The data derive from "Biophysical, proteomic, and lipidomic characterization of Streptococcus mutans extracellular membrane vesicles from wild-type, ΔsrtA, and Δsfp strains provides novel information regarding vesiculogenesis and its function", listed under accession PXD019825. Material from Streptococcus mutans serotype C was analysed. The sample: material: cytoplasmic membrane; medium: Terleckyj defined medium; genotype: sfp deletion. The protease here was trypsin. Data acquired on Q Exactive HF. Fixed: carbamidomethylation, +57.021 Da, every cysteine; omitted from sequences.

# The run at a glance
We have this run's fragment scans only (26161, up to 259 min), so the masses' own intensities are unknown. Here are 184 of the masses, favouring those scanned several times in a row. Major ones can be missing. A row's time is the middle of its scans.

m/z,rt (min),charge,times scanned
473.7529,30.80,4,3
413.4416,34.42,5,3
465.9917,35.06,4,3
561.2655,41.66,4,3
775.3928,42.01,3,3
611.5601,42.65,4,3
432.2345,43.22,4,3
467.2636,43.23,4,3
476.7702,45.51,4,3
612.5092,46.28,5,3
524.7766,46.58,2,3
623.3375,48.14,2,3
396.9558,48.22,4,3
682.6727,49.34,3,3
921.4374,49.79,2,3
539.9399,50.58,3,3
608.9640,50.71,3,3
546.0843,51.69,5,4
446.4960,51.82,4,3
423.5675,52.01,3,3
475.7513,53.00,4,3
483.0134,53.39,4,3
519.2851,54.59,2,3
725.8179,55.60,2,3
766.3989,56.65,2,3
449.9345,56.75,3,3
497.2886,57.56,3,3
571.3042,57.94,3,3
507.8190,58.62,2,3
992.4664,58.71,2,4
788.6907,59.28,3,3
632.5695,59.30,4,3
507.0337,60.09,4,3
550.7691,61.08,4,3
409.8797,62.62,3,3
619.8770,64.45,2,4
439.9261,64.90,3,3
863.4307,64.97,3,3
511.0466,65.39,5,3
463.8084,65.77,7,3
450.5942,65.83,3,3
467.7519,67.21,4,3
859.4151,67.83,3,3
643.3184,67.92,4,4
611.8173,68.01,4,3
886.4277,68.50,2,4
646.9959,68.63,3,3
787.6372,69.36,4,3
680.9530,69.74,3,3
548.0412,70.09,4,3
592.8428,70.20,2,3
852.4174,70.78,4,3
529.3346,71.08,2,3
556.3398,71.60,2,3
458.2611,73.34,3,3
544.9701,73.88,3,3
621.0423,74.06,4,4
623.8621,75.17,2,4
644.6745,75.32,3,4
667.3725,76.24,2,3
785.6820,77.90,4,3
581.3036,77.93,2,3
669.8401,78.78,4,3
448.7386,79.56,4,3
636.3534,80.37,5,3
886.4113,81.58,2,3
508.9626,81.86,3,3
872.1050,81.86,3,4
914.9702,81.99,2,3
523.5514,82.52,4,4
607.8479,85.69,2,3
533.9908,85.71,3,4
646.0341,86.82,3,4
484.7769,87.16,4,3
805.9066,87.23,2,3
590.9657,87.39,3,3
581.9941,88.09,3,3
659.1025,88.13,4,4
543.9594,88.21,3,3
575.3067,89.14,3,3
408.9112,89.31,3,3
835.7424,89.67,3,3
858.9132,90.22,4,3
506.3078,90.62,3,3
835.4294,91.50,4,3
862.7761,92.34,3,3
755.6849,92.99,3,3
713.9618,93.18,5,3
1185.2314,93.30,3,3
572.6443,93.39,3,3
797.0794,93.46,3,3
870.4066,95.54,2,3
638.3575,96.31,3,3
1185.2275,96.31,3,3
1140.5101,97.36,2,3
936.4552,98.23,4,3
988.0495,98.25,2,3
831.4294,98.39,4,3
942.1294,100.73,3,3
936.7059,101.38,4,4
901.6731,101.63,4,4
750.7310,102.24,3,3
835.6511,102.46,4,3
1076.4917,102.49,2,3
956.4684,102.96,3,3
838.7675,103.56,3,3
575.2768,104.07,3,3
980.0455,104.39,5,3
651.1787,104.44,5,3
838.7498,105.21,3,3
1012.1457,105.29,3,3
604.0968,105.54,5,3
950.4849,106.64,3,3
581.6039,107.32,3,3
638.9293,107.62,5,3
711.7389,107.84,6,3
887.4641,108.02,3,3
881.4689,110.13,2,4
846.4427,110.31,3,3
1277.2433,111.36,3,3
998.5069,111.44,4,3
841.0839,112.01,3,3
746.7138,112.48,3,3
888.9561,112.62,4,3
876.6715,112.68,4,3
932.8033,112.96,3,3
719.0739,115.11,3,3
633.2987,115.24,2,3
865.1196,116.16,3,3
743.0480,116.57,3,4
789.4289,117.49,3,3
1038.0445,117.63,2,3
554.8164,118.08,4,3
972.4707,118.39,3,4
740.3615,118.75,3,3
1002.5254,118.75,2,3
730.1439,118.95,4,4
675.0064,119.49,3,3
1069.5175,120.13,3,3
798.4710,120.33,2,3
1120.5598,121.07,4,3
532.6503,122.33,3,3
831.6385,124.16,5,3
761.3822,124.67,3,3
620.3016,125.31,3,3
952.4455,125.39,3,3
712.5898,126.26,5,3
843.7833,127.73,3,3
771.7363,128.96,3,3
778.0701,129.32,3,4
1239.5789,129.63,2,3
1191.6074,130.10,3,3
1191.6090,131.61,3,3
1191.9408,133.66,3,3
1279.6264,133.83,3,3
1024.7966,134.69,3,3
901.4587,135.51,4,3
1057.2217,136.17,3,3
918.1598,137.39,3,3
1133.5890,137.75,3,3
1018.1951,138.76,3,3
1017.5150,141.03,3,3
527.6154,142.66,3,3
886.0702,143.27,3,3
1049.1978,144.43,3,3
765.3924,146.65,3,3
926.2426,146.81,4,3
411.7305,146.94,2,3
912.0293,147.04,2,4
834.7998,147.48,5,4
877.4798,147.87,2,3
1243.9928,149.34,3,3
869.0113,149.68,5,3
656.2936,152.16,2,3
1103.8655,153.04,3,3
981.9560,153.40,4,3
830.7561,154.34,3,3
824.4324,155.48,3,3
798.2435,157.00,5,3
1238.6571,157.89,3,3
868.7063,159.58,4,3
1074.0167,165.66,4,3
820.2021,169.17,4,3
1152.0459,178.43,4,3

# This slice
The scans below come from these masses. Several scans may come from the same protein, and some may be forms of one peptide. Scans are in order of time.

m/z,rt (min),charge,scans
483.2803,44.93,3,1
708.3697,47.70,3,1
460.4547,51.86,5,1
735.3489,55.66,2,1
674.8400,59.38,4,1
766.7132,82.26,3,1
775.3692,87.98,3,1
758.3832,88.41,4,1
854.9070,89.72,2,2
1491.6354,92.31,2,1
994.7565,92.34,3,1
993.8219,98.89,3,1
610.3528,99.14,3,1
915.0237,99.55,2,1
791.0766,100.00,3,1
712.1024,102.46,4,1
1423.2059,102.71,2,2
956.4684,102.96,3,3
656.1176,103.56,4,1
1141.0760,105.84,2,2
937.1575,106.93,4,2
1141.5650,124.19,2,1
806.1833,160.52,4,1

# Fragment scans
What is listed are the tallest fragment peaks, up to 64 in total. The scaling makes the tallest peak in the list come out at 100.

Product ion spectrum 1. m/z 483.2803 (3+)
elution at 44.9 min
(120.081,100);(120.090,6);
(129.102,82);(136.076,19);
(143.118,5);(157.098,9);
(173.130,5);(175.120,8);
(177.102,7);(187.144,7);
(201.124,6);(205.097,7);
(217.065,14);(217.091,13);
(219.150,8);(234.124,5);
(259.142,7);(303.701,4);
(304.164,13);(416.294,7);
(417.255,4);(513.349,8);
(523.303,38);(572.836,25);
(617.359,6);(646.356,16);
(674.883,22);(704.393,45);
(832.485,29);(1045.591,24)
Ion assignments: {"y1": 175.120, "y5": 617.359, "y6": 704.393, "y7": 832.485, "y10": 1045.591, "y10(2+)": 523.303, "y11(2+)": 572.836, "y13(2+)": 674.883, "b2": 157.098, "b3": 304.164, "y2-NH3": 259.142, "a2": 129.102, "int. GF-CO": 177.102, "int. GF": 205.097, "imm(F)": 120.081}
Proposed peptide: VGFVGGVKSEVITR (prob. 99%)
From: BMP family protein (lpp, Q4U3W7)

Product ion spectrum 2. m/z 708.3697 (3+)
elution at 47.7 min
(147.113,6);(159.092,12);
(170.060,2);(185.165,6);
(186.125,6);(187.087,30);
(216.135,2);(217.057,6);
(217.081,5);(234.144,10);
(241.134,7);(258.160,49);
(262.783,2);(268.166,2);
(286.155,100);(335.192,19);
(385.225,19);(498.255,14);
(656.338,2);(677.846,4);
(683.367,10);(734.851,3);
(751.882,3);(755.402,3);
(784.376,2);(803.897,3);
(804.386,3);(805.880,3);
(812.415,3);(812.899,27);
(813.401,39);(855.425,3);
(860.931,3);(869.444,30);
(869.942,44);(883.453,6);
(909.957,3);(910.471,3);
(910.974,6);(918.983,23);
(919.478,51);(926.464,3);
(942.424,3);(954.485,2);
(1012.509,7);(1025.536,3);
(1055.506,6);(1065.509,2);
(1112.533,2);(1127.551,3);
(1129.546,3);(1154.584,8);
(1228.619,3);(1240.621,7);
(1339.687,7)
Ion assignments: {"y1": 147.113, "y2": 234.144, "y3": 335.192, "y4": 498.255, "y6": 683.367, "y7": 812.415, "y8": 883.453, "y9": 954.485, "y13(2+)": 734.851, "y14(2+)": 784.376, "y15(2+)": 812.899, "y16(2+)": 869.444, "y17(2+)": 918.983, "b2": 286.155, "b3": 385.225, "y2-H2O": 216.135, "y3-H2O(2+)": 159.092, "y10-NH3": 1065.509, "y15-H2O(2+)": 803.897, "y15-NH3(2+)": 804.386, "y16-NH3(2+)": 860.931, "y17-H2O(2+)": 909.957, "y17-NH3(2+)": 910.471, "a2": 258.160, "int. GK": 186.125, "y15(2+) isotope": 813.401, "y16(2+) isotope": 869.942, "y17-NH3(2+) isotope": 910.974, "y17(2+) isotope": 919.478}
Proposed peptide: VWVIGVDRDQAAEGKYTSK as its M+1 isotope (prob. 95%)
From: BMP family protein (lpp, Q4U3W7)

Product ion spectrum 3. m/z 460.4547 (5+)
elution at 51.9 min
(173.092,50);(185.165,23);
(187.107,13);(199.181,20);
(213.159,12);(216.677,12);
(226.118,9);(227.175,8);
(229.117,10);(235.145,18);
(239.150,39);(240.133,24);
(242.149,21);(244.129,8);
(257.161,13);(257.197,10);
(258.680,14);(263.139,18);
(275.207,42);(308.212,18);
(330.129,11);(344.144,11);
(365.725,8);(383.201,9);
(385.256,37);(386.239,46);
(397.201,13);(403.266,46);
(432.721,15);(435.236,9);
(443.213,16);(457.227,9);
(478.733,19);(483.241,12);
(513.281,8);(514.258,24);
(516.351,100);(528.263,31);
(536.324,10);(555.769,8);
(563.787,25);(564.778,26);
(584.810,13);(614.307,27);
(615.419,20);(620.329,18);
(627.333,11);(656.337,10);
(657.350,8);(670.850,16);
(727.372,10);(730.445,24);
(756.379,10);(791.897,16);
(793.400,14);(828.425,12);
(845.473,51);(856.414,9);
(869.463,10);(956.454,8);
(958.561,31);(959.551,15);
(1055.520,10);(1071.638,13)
Ion assignments: {"y2": 275.207, "y3": 403.266, "y4": 516.351, "y4(2+)": 258.680, "y5": 615.419, "y5(2+)": 308.212, "y6": 730.445, "y6(2+)": 365.725, "y7": 845.473, "y8": 958.561, "y9": 1071.638, "y9(2+)": 536.324, "b2": 173.092, "b3": 244.129, "b8": 828.425, "b9(2+)": 483.241, "b10(2+)": 564.778, "b11(2+)": 614.307, "b12(2+)": 670.850, "y2-H2O": 257.197, "y3-H2O": 385.256, "y3-NH3": 386.239, "b3-H2O": 226.118, "b10-H2O(2+)": 555.769, "int. VI-CO": 185.165, "int. II-CO": 199.181, "int. VI": 213.159, "int. II": 227.175, "int. ID": 229.117, "int. YV-CO": 235.145, "int. IQ": 242.149, "int. QK": 257.161, "int. YV": 263.139, "int. DDV": 330.129, "int. IDD": 344.144, "int. IDDV": 443.213, "int. IIDD": 457.227, "int. IHYV": 513.281}
Proposed peptide: TAADNKNIHYVIIDDVIQKK (prob. 99%)
From: BMP family protein (lpp, Q4U3W7)

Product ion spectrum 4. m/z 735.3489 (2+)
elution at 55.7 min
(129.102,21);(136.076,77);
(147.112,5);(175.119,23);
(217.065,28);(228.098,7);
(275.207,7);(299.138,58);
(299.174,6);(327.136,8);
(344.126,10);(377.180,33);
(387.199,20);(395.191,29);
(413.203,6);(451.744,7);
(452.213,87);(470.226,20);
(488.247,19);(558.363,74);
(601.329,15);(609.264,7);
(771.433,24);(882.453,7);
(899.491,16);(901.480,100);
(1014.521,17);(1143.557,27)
Ion assignments: {"y1": 175.119, "y3": 387.199, "y4": 488.247, "y5": 601.329, "y7": 771.433, "y8": 899.491, "y9": 1014.521, "y10": 1143.557, "b2": 327.136, "y8-NH3": 882.453, "a2": 299.138, "int. QGL": 299.174, "imm(Y)": 136.076}
Proposed peptide: YYEDQGLLTPDR (prob. 99%)
From: MerR family transcriptional regulator (IGS65_006045, A0AAX1K1B2)

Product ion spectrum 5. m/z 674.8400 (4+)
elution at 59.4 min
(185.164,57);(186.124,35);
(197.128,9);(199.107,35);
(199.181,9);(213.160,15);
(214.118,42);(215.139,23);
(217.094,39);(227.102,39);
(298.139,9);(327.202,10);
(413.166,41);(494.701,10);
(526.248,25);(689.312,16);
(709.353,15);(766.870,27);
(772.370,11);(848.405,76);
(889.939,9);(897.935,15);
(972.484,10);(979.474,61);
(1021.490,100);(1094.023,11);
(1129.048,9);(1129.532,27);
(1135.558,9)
Ion assignments: {"y12(2+)": 709.353, "y13(2+)": 766.870, "y14(2+)": 848.405, "y15(2+)": 897.935, "y16(2+)": 979.474, "y19(2+)": 1129.048, "b2": 213.160, "a2": 185.164, "int. PEA": 298.139, "int. PEAD": 413.166, "int. PEADI": 526.248, "int. PEADIY": 689.312}
Proposed peptide: VLPEADIYVYDNNSKDRTNELAR as its M+1 isotope (prob. 90%)
From: Uncharacterized protein (Q8KZ89)

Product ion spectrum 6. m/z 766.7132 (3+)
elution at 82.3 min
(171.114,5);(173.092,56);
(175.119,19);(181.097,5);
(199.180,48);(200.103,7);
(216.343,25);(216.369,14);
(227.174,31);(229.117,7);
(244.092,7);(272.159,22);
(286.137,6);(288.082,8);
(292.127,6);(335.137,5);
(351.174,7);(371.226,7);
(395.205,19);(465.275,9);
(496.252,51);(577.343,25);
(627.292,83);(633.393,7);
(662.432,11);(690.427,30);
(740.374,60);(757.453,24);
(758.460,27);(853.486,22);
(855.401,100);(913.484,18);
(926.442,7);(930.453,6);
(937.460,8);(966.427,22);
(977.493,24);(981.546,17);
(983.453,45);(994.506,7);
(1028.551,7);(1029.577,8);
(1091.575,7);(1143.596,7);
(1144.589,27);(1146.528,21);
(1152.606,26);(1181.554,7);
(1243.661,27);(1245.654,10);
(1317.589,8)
Ion assignments: {"y1": 175.119, "y3": 395.205, "y4": 496.252, "y5": 627.292, "y6": 740.374, "y7": 855.401, "y8": 983.453, "y9": 1146.528, "y11": 1317.589, "b2": 227.174, "b5": 577.343, "b6": 690.427, "b7": 853.486, "b8": 981.546, "b10": 1152.606, "y8-NH3": 966.427, "a2": 199.180, "a6": 662.432, "int. DI": 229.117, "int. QD": 244.092, "int. YQ": 292.127, "int. GNY": 335.137, "int. VNH": 351.174}
Proposed peptide: LLVNHLYQGNYQDIMTGYR (prob. 99%)
From: Uncharacterized protein (Q8KZ89)

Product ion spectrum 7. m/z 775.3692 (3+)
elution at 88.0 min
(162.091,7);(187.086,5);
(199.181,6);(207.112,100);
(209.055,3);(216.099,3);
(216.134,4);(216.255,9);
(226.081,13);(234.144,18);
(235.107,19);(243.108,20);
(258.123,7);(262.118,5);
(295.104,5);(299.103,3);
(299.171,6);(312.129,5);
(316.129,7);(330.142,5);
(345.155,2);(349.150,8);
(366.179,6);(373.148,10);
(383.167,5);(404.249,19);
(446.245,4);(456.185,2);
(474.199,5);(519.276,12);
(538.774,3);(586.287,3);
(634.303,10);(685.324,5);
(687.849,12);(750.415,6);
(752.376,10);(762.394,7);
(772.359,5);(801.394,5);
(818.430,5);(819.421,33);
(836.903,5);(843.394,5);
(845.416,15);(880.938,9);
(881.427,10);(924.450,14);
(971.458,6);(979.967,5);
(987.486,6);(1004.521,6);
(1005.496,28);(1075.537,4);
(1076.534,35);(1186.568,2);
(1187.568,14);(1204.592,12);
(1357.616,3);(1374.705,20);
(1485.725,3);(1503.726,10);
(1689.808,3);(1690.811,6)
Ion assignments: {"y2": 234.144, "y4": 404.249, "y5": 519.276, "y6": 634.303, "y7": 762.394, "y8": 819.421, "y9": 1005.496, "y10": 1076.534, "y10(2+)": 538.774, "y11": 1204.592, "y13": 1374.705, "y13(2+)": 687.849, "y14": 1503.726, "y14(2+)": 752.376, "y15": 1689.808, "y15(2+)": 845.416, "y16(2+)": 880.938, "y17(2+)": 924.450, "b2": 235.107, "b3": 349.150, "b15": 1690.811, "y2-H2O": 216.134, "y9-H2O": 987.486, "y11-H2O": 1186.568, "y11-NH3": 1187.568, "y14-H2O": 1485.725, "y18-NH3(2+)": 979.967, "b15-H2O(2+)": 836.903, "a2": 207.112, "int. QS": 216.099, "int. NQ": 243.108, "int. AW": 258.123, "int. FN": 262.118, "int. GLQ": 299.171, "int. NQS-H2O": 312.129, "int. WE": 316.129, "int. NQS": 330.142, "int. SAW": 345.155, "int. WEG": 373.148, "int. SAWE": 474.199}
Proposed peptide: SFNQSAWEGLQAWGKDN[+0.9840]GLSK (prob. 99%)
From: BMP family protein (lpp, Q4U3W7)

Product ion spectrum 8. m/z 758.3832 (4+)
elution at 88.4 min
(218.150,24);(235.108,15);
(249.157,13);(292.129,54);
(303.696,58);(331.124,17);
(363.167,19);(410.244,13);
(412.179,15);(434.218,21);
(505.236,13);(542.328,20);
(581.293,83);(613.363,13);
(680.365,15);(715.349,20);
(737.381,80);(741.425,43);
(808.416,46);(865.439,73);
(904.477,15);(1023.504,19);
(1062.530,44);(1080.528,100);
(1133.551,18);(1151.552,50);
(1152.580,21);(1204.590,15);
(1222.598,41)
Ion assignments: {"y2": 218.150, "y4": 434.218, "y5": 581.293, "y6": 680.365, "y7": 737.381, "y8": 808.416, "y9": 865.439, "y11": 1023.504, "y12": 1080.528, "y13": 1151.552, "y14": 1222.598, "b6": 542.328, "b7": 613.363, "b8": 741.425, "b9": 904.477, "y12-H2O": 1062.530, "y13-H2O": 1133.551, "y14-H2O": 1204.590, "int. YA": 235.108, "int. QY": 292.129, "int. SGAD": 331.124, "int. AQY": 363.167}
Proposed peptide: GKTIAAAQYASGADVIYQAAGGTGAGVFSEAK (prob. 90%)
From: BMP family protein (lpp, Q4U3W7)

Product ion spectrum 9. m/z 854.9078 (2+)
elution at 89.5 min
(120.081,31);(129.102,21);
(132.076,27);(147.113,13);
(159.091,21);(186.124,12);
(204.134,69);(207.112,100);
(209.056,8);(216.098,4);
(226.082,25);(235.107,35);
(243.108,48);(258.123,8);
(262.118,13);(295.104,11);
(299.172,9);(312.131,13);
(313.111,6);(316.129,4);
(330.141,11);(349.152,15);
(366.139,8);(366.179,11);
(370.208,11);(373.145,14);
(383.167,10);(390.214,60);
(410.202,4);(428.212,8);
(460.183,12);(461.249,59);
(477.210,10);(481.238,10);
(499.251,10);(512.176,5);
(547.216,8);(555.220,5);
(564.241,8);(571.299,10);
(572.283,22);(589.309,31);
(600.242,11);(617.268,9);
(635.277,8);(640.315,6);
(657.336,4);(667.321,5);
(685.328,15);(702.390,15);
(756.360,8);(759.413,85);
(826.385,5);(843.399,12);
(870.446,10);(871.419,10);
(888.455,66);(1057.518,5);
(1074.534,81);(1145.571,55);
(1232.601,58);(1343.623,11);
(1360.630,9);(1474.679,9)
Against scan 7, this peptide measures about 615.28 Da lighter. The peaks in common include scan 7's b2 and b3. Shifted by that mass: scan 7's y7 to 147.113 (y1 here), y8 to 204.134 (y2 here), y9 to 390.214 (y3 here), y10 to 461.249 (y4 here), y11 to 589.309 (y5 here).
Ion assignments: {"y1": 147.113, "y2": 204.134, "y3": 390.214, "y4": 461.249, "y5": 589.309, "y6": 702.390, "y7": 759.413, "y8": 888.455, "y9": 1074.534, "y10": 1145.571, "y11": 1232.601, "b2": 235.107, "b3": 349.152, "b4": 477.210, "b5": 564.241, "b6": 635.277, "y1-H2O": 129.102, "y2-H2O": 186.124, "y5-NH3": 572.283, "y8-H2O": 870.446, "y9-NH3": 1057.518, "b4-NH3": 460.183, "b5-NH3": 547.216, "b6-H2O": 617.268, "a2": 207.112, "int. QS": 216.098, "int. NQ": 243.108, "int. AW": 258.123, "int. FN": 262.118, "int. GLQ": 299.172, "int. NQS-H2O": 312.131, "int. WE": 316.129, "int. NQS": 330.141, "int. GLQA": 370.208, "int. EGLQ": 428.212, "imm(F)": 120.081, "imm(W)": 159.091}
Proposed peptide: SFNQSAWEGLQAWGK (prob. 99%)
From: BMP family protein (lpp, Q4U3W7)

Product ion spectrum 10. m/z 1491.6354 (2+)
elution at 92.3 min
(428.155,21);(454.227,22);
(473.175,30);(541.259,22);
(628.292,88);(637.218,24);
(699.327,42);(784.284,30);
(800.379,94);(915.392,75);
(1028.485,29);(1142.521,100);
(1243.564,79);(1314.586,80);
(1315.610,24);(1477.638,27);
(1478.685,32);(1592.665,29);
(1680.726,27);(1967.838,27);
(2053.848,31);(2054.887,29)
Ion assignments: {"y4": 454.227, "y5": 541.259, "y6": 628.292, "y7": 699.327, "y8": 800.379, "y9": 915.392, "y10": 1028.485, "y11": 1142.521, "y12": 1243.564, "y13": 1314.586, "y20": 2053.848, "b5-H2O": 473.175, "b6-NH3": 637.218, "b7-NH3": 784.284}
Proposed peptide: GNGFDYFQSASESDYATNLDTASSSGYK (prob. 90%)
From: BMP family protein (lpp, Q4U3W7)

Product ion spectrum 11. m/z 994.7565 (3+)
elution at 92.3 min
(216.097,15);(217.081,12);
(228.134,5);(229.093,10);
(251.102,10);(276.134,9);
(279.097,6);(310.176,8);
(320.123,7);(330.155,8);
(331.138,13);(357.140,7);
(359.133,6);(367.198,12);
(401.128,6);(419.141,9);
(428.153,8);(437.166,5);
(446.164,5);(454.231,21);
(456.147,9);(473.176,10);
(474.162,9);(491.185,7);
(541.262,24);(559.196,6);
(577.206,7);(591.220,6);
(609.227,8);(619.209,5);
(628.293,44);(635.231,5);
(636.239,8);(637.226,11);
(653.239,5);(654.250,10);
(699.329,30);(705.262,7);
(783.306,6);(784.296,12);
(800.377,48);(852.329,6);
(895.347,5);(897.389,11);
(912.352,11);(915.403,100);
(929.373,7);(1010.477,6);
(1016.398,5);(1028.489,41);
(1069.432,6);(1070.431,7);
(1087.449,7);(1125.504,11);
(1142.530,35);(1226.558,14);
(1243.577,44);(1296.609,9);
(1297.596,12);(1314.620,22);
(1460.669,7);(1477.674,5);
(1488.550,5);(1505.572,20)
The same neutral mass as scan 10, in a different charge state and at about the same time. Recurring here: scan 10's y5, y6, y7, y8, y9, y10, y11 and y12.
Ion assignments: {"y2": 310.176, "y3": 367.198, "y4": 454.231, "y5": 541.262, "y6": 628.293, "y7": 699.329, "y8": 800.377, "y9": 915.403, "y10": 1028.489, "y11": 1142.530, "y12": 1243.577, "y13": 1314.620, "y14": 1477.674, "b3": 229.093, "b5": 491.185, "b6": 654.250, "b8": 929.373, "b9": 1016.398, "b10": 1087.449, "b14": 1505.572, "y9-H2O": 897.389, "y10-H2O": 1010.477, "y11-NH3": 1125.504, "y12-NH3": 1226.558, "y13-H2O": 1296.609, "y13-NH3": 1297.596, "y14-NH3": 1460.669, "b4-NH3": 359.133, "b5-H2O": 473.176, "b5-NH3": 474.162, "b6-H2O": 636.239, "b6-NH3": 637.226, "b7-H2O": 783.306, "b7-NH3": 784.296, "b8-NH3": 912.352, "b10-H2O": 1069.432, "b10-NH3": 1070.431, "b14-NH3": 1488.550, "int. QS": 216.097, "int. SE": 217.081, "int. NL": 228.134, "int. DY-CO": 251.102, "int. FQ": 276.134, "int. DY": 279.097, "int. GFD": 320.123, "int. SESD": 419.141, "int. SDYA": 437.166}
Proposed peptide: GNGFDYFQSASESDYATNLDTASSSGYK (prob. 99%)
From: BMP family protein (lpp, Q4U3W7)

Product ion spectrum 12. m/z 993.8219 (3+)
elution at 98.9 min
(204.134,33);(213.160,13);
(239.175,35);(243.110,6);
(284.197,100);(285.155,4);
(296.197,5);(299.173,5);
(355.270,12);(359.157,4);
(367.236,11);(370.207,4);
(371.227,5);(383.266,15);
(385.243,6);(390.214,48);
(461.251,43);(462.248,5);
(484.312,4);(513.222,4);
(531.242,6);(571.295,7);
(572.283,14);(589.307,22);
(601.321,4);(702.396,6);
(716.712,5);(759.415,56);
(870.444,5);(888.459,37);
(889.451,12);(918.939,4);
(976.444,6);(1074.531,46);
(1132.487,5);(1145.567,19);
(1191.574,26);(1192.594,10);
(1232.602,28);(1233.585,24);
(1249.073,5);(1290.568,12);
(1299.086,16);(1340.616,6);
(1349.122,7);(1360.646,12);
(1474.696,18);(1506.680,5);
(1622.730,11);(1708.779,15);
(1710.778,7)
Relative to scan 9, the neutral mass is about 1270.64 Da heavier. Shared peaks include that scan's y4, y5, y6, y7, y8, y9, y10 and y11.
Ion assignments: {"y2": 204.134, "y3": 390.214, "y4": 461.251, "y5": 589.307, "y6": 702.396, "y7": 759.415, "y8": 888.459, "y9": 1074.531, "y10": 1145.567, "y11": 1232.602, "y12": 1360.646, "y13": 1474.696, "y15": 1708.779, "y16(2+)": 918.939, "y24(2+)": 1299.086, "b3": 284.197, "b4": 383.266, "b5": 484.312, "y5-NH3": 572.283, "y8-H2O": 870.444, "y24-NH3(2+)": 1290.568, "a4": 355.270, "int. IV": 213.160, "int. NQ": 243.110, "int. GLQ": 299.173, "int. DDK": 359.157, "int. GLQA": 370.207, "int. AIVT": 385.243}
Proposed peptide: VAIVTDTGGVDDKSFNQSAWEGLQAWGK (prob. 98%)
From: BMP family protein (lpp, Q4U3W7)

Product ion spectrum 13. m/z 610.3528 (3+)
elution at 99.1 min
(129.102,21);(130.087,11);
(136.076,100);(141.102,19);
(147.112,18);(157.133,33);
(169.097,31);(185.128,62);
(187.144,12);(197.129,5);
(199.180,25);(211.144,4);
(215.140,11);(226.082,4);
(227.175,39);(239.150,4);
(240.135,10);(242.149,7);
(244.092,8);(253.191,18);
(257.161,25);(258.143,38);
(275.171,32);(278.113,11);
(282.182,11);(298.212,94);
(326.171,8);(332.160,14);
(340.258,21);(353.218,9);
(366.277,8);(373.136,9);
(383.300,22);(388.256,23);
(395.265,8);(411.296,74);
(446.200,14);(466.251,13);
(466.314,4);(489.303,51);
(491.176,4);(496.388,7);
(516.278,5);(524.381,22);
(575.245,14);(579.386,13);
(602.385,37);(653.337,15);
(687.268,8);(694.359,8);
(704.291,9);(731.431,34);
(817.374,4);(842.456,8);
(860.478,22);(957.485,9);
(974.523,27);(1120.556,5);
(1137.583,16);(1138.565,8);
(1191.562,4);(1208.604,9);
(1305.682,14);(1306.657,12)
Ion assignments: {"y1": 147.112, "y2": 275.171, "y3": 388.256, "y4": 489.303, "y5": 602.385, "y6": 731.431, "y7": 860.478, "y8": 974.523, "y9": 1137.583, "y10": 1208.604, "y11": 1305.682, "y11(2+)": 653.337, "b2": 185.128, "b3": 298.212, "b4": 411.296, "b5": 524.381, "y1-H2O": 129.102, "y1-NH3": 130.087, "y2-H2O": 257.161, "y2-NH3": 258.143, "y7-H2O": 842.456, "y8-NH3": 957.485, "y9-NH3": 1120.556, "a2": 157.133, "a4": 383.300, "a5": 496.388, "int. PA-CO": 141.102, "int. PA": 169.097, "int. IT-CO": 187.144, "int. IT-H2O": 197.129, "int. IL-CO": 199.180, "int. LP": 211.144, "int. IT": 215.140, "int. NE-H2O": 226.082, "int. IL": 227.175, "int. IQ": 242.149, "int. NE": 244.092, "int. YN": 278.113, "int. LPA": 282.182, "int. PAY": 332.160, "int. ILL": 340.258, "int. NEE": 373.136, "int. LLPA": 395.265, "int. PAYN": 446.200, "int. PAYNE": 575.245, "int. PAYNEE": 704.291, "imm(Y)": 136.076}
Proposed peptide: IAILLPAYNEEITIQK (prob. 99%)
From: Uncharacterized protein (Q8KZ89)

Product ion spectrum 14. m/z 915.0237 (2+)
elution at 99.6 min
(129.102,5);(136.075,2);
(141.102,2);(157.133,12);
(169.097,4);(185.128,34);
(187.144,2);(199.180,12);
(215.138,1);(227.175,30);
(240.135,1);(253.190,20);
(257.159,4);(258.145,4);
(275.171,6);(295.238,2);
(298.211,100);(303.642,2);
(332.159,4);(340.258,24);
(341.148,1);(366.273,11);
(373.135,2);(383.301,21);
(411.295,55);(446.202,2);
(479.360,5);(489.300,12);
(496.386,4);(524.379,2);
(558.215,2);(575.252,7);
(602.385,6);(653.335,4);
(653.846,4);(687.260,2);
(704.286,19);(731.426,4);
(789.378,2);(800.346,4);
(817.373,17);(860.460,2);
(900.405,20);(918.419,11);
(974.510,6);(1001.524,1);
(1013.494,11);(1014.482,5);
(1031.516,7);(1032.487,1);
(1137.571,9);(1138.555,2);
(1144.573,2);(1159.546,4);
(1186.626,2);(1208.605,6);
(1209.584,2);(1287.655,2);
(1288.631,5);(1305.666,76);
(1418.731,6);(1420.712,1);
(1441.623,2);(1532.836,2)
The same neutral mass as scan 13, in a different charge state and at about the same time. Shared peaks include scan 13's y5, y6, y7, y8, y9, y10, y11 and y11(2+).
Ion assignments: {"y2": 275.171, "y4": 489.300, "y5": 602.385, "y6": 731.426, "y7": 860.460, "y8": 974.510, "y9": 1137.571, "y10": 1208.605, "y11": 1305.666, "y11(2+)": 653.335, "y12": 1418.731, "b2": 185.128, "b3": 298.211, "b4": 411.295, "b5": 524.379, "y1-H2O": 129.102, "y2-H2O": 257.159, "y2-NH3": 258.145, "y11-H2O": 1287.655, "y11-NH3": 1288.631, "a2": 157.133, "a4": 383.301, "a5": 496.386, "int. PA-CO": 141.102, "int. PA": 169.097, "int. IT-CO": 187.144, "int. IL-CO": 199.180, "int. IT": 215.138, "int. IL": 227.175, "int. PAY": 332.159, "int. ILL": 340.258, "int. NEE": 373.135, "int. PAYN": 446.202, "int. PAYNEE": 704.286, "imm(Y)": 136.075}
Proposed peptide: IAILLPAYNEEITIQK (prob. 99%)
From: Uncharacterized protein (Q8KZ89)

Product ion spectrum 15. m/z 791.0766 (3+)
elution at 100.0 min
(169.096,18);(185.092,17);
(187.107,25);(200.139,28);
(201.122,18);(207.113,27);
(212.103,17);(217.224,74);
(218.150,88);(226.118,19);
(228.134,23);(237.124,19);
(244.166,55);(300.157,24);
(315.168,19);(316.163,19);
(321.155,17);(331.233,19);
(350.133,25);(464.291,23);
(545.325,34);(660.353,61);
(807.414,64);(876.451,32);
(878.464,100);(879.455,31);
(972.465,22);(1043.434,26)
Ion assignments: no ion series assigned
Proposed peptide: not identified

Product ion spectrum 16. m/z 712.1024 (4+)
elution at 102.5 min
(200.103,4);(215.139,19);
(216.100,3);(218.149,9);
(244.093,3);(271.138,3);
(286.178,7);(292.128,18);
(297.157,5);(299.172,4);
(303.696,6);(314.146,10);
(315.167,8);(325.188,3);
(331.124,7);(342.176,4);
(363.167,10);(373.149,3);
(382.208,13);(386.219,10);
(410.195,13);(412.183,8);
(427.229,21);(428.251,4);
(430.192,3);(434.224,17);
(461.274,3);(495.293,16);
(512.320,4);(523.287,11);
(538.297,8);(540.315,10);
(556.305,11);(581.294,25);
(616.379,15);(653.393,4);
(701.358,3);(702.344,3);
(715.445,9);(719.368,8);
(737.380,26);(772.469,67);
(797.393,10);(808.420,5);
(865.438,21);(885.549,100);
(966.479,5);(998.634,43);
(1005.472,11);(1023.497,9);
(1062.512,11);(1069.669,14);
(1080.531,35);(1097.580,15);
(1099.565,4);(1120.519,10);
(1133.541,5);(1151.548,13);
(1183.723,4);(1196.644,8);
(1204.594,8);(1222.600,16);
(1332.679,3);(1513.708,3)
Against scan 8, the neutral mass is about 185.12 Da lighter. Recurring here: scan 8's y5, y7, y8, y9, y11, y12, y13 and y14. Moved by the same mass: that scan's b7 to 428.251 (b5 here), b8 to 556.305 (b6 here), b9 to 719.368 (b7 here).
Ion assignments: {"y2": 218.149, "y4": 434.224, "y5": 581.294, "y7": 737.380, "y8": 808.420, "y9": 865.438, "y10": 966.479, "y11": 1023.497, "y12": 1080.531, "y13": 1151.548, "y14": 1222.600, "y16": 1513.708, "b2": 215.139, "b3": 286.178, "b5": 428.251, "b6": 556.305, "b7": 719.368, "b12": 1120.519, "b14": 1332.679, "y12-H2O": 1062.512, "y13-H2O": 1133.541, "y14-H2O": 1204.594, "b6-H2O": 538.297, "b7-H2O": 701.358, "b7-NH3": 702.344, "int. AAG": 200.103, "int. GAD": 244.093, "int. AAQ": 271.138, "int. SGAD": 331.124, "int. AAAQ": 342.176, "int. AQY": 363.167}
Proposed peptide: TIAAAQYASGADVIYQAAGGTGAGVFSEAK (prob. 99%)
From: BMP family protein (lpp, Q4U3W7)

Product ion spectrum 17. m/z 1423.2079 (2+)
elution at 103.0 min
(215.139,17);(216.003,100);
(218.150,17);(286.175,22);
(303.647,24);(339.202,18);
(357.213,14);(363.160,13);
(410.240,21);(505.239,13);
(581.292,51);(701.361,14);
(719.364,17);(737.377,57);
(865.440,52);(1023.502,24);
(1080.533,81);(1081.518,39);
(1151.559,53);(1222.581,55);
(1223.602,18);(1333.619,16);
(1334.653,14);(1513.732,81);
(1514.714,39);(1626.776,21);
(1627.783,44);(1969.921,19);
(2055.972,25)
Same neutral mass as scan 16, at another charge and at about the same time. Recurring here: scan 16's y2, y5, y7, y9, y11, y12, y13 and y16.
Ion assignments: {"y2": 218.150, "y5": 581.292, "y7": 737.377, "y9": 865.440, "y11": 1023.502, "y12": 1080.533, "y13": 1151.559, "y16": 1513.732, "y22": 2055.972, "b2": 215.139, "b3": 286.175, "b4": 357.213, "b7": 719.364, "y15-NH3": 1333.619, "b4-H2O": 339.202, "b5-H2O": 410.240, "b7-H2O": 701.361}
Proposed peptide: TIAAAQYASGADVIYQAAGGTGAGVFSEAK (prob. 90%)
From: BMP family protein (lpp, Q4U3W7)

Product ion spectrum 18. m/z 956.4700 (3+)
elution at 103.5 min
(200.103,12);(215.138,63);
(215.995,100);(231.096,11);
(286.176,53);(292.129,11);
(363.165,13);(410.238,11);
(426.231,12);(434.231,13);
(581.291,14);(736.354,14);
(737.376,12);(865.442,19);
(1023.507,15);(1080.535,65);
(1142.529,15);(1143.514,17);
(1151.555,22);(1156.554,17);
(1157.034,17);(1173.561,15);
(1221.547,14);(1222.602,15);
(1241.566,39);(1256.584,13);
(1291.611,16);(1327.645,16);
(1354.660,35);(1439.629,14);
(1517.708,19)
Relative to scan 17, the neutral mass is about 21.99 Da heavier. The peaks in common include that scan's b2, b3, y5, y7, y9, y11, y12 and y13.
Ion assignments: {"y4": 434.231, "y5": 581.291, "y7": 737.376, "y9": 865.442, "y11": 1023.507, "y12": 1080.535, "y13": 1151.555, "y14": 1222.602, "y24(2+)": 1156.554, "y27(2+)": 1291.611, "b2": 215.138, "b3": 286.176, "b12": 1142.529, "b13": 1241.566, "b14": 1354.660, "b15": 1517.708, "b5-H2O": 410.238, "int. AQ": 200.103, "int. QY": 292.129, "int. AQY": 363.165}
Proposed peptide: TIAAAQYASGADVIYQAAGGTGAGVFSEAK with a sodium ion in place of a proton (+21.982 Da); the site is not settled (prob. 90%)
From: BMP family protein (lpp, Q4U3W7)

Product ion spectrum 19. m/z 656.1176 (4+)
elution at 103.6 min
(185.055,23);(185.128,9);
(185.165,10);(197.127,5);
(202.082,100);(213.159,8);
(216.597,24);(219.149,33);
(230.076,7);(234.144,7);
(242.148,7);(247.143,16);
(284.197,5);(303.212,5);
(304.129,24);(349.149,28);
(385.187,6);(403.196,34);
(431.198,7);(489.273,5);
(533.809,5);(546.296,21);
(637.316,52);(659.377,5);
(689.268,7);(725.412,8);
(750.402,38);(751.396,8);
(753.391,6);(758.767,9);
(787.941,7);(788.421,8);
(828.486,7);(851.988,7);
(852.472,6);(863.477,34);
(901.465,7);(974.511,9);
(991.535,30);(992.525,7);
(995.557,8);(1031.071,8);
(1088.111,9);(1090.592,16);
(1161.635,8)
Ion assignments: {"y2": 234.144, "y6": 637.316, "y7": 750.402, "y8": 863.477, "y9": 991.535, "y10": 1090.592, "y11": 1161.635, "y15(2+)": 787.941, "y16(2+)": 851.988, "y19(2+)": 995.557, "y20(2+)": 1031.071, "y21(3+)": 725.412, "b2": 202.082, "b3": 349.149, "y9-NH3": 974.511, "b2-NH3": 185.055, "b4-NH3": 431.198, "b9-H2O": 901.465, "int. LA": 185.128, "int. VL-CO": 185.165, "int. VL": 213.159, "int. FV-CO": 219.149, "int. FV": 247.143, "int. VLA": 284.197}
Proposed peptide: SNFVLASSLKEVGKAVQLISTNTSK (prob. 99%)
From: BMP family protein (lpp, Q4U3W7)
Likely co-fragmented peptide: AVAYDIVLNGYELGGGSLR (3+), giving b3 242.148, y5 489.273, y6 546.296, y7 659.377, y8 788.421

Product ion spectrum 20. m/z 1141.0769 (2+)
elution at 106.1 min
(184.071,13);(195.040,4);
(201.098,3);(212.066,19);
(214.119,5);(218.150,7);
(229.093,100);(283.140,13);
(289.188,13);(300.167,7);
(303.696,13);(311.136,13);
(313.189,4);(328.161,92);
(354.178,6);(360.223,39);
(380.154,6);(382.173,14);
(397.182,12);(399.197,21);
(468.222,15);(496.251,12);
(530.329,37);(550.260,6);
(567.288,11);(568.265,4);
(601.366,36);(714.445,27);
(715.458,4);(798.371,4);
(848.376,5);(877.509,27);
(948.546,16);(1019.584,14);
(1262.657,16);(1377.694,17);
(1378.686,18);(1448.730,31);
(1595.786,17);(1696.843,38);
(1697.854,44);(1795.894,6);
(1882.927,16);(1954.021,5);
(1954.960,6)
Ion assignments: {"y2": 218.150, "y3": 289.188, "y4": 360.223, "y6": 530.329, "y7": 601.366, "y8": 714.445, "y9": 877.509, "y10": 948.546, "y11": 1019.584, "y13": 1262.657, "y14": 1377.694, "y15": 1448.730, "y16": 1595.786, "y17": 1696.843, "y18": 1795.894, "y19": 1882.927, "y20": 1954.021, "b2": 229.093, "b3": 328.161, "b4": 399.197, "b2-NH3": 212.066, "b3-NH3": 311.136, "b4-NH3": 382.173, "b5-H2O": 468.222, "b6-H2O": 567.288, "b6-NH3": 568.265, "a2": 201.098, "a3": 300.167, "int. NV": 214.119, "y14 isotope": 1378.686, "y17 isotope": 1697.854}
Proposed peptide: NNVASVTFADNEAAYLAGIAAAK (prob. 99%)
From: BMP family protein (lpp, Q4U3W7)

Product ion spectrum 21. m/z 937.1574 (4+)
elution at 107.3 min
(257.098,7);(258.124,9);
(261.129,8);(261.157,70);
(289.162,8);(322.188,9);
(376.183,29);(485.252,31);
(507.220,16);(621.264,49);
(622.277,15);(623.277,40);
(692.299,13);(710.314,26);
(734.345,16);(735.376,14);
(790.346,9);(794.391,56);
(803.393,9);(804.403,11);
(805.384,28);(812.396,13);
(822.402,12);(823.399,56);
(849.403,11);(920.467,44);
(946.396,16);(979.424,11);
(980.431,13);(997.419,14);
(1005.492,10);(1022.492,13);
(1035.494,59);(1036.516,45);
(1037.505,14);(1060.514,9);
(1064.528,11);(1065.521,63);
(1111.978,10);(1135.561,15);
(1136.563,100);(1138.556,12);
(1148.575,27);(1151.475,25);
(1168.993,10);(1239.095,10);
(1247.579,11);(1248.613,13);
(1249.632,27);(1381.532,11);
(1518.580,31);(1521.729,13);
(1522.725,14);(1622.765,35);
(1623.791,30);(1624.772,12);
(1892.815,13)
Ion assignments: no ion series assigned
Proposed peptide: unidentified

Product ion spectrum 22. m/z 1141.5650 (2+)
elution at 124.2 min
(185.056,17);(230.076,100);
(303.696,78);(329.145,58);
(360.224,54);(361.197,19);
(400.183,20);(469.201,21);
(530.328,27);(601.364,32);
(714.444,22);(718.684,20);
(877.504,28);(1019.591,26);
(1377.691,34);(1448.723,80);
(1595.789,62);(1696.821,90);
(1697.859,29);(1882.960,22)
Against scan 20, the neutral mass is about 0.98 Da heavier. Recurring here: scan 20's y8, y9, y11, y14, y15, y16, y17 and y19. Moved by the same mass: scan 20's b2 to 230.076, b3 to 329.145, b4 to 400.183.
Ion assignments: {"y4": 360.224, "y6": 530.328, "y7": 601.364, "y8": 714.444, "y9": 877.504, "y11": 1019.591, "y14": 1377.691, "y15": 1448.723, "y16": 1595.789, "y17": 1696.821, "y19": 1882.960, "b2": 230.076, "b3": 329.145, "b4": 400.183, "b5-H2O": 469.201}
Proposed peptide: N[+0.9840]NVASVTFADNEAAYLAGIAAAK (prob. 50%) / NN[+0.9840]VASVTFADNEAAYLAGIAAAK (prob. 45%)
Localization is not certain.
From: BMP family protein (lpp, Q4U3W7)

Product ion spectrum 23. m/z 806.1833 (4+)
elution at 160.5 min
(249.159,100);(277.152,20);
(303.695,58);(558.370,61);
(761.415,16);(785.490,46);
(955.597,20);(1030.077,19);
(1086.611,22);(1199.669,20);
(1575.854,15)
Ion assignments: {"y5": 558.370, "y7": 785.490, "y9": 955.597, "y11": 1199.669, "b2": 277.152, "a2": 249.159}
Proposed peptide: LYSLNDMDVLLEIKDFLDEGLNIAAIKR (prob. 60%)
From: MerR family transcriptional regulator (IGS65_006045, A0AAX1K1B2), if the peptide is right

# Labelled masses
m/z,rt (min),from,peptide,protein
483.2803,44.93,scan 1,VGFVGGVKSEVITR,lpp
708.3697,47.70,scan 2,VWVIGVDRDQAAEGKYTSK as its M+1 isotope,lpp
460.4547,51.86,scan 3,TAADNKNIHYVIIDDVIQKK,lpp
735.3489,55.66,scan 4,YYEDQGLLTPDR,MerR family transcriptional regulator (A0AAX1K1B2)
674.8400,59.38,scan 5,VLPEADIYVYDNNSKDRTNELAR as its M+1 isotope,Uncharacterized protein (Q8KZ89)
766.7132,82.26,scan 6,LLVNHLYQGNYQDIMTGYR,Uncharacterized protein (Q8KZ89)
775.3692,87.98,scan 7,SFNQSAWEGLQAWGKDN[+0.9840]GLSK,lpp
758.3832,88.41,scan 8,GKTIAAAQYASGADVIYQAAGGTGAGVFSEAK,lpp
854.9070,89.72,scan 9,SFNQSAWEGLQAWGK,lpp
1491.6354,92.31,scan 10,GNGFDYFQSASESDYATNLDTASSSGYK,lpp
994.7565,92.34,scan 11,GNGFDYFQSASESDYATNLDTASSSGYK,lpp
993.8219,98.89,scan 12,VAIVTDTGGVDDKSFNQSAWEGLQAWGK,lpp
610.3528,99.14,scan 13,IAILLPAYNEEITIQK,Uncharacterized protein (Q8KZ89)
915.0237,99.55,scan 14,IAILLPAYNEEITIQK,Uncharacterized protein (Q8KZ89)
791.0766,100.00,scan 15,no label,-
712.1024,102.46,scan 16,TIAAAQYASGADVIYQAAGGTGAGVFSEAK,lpp
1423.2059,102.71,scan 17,TIAAAQYASGADVIYQAAGGTGAGVFSEAK,lpp
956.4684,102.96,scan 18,"TIAAAQYASGADVIYQAAGGTGAGVFSEAK plus a sodium ion in place of a proton (+21.982 Da), site not determined",lpp
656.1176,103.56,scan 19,SNFVLASSLKEVGKAVQLISTNTSK,lpp
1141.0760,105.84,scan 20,NNVASVTFADNEAAYLAGIAAAK,lpp
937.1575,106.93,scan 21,no label,-
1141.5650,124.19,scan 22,N[+0.9840]NVASVTFADNEAAYLAGIAAAK (site uncertain),lpp
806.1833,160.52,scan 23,LYSLNDMDVLLEIKDFLDEGLNIAAIKR (uncertain),"MerR family transcriptional regulator (A0AAX1K1B2), if the peptide is right"

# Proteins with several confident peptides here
- Scans 1, 2, 3, 7, 8, 9, 10, 11, 12, 16, 17, 18, 19, 20 and 22: 11 peptides of BMP family protein (lpp, Q4U3W7). These scans cover residues 38-99, 115-157, 164-177, 209-240, 252-270 and 275-299 of its 349 residues.
- Scans 5, 6, 13 and 14: 3 peptides of Uncharacterized protein (Q8KZ89). These scans cover residues 5-20, 28-50 and 137-155 of its 312 residues.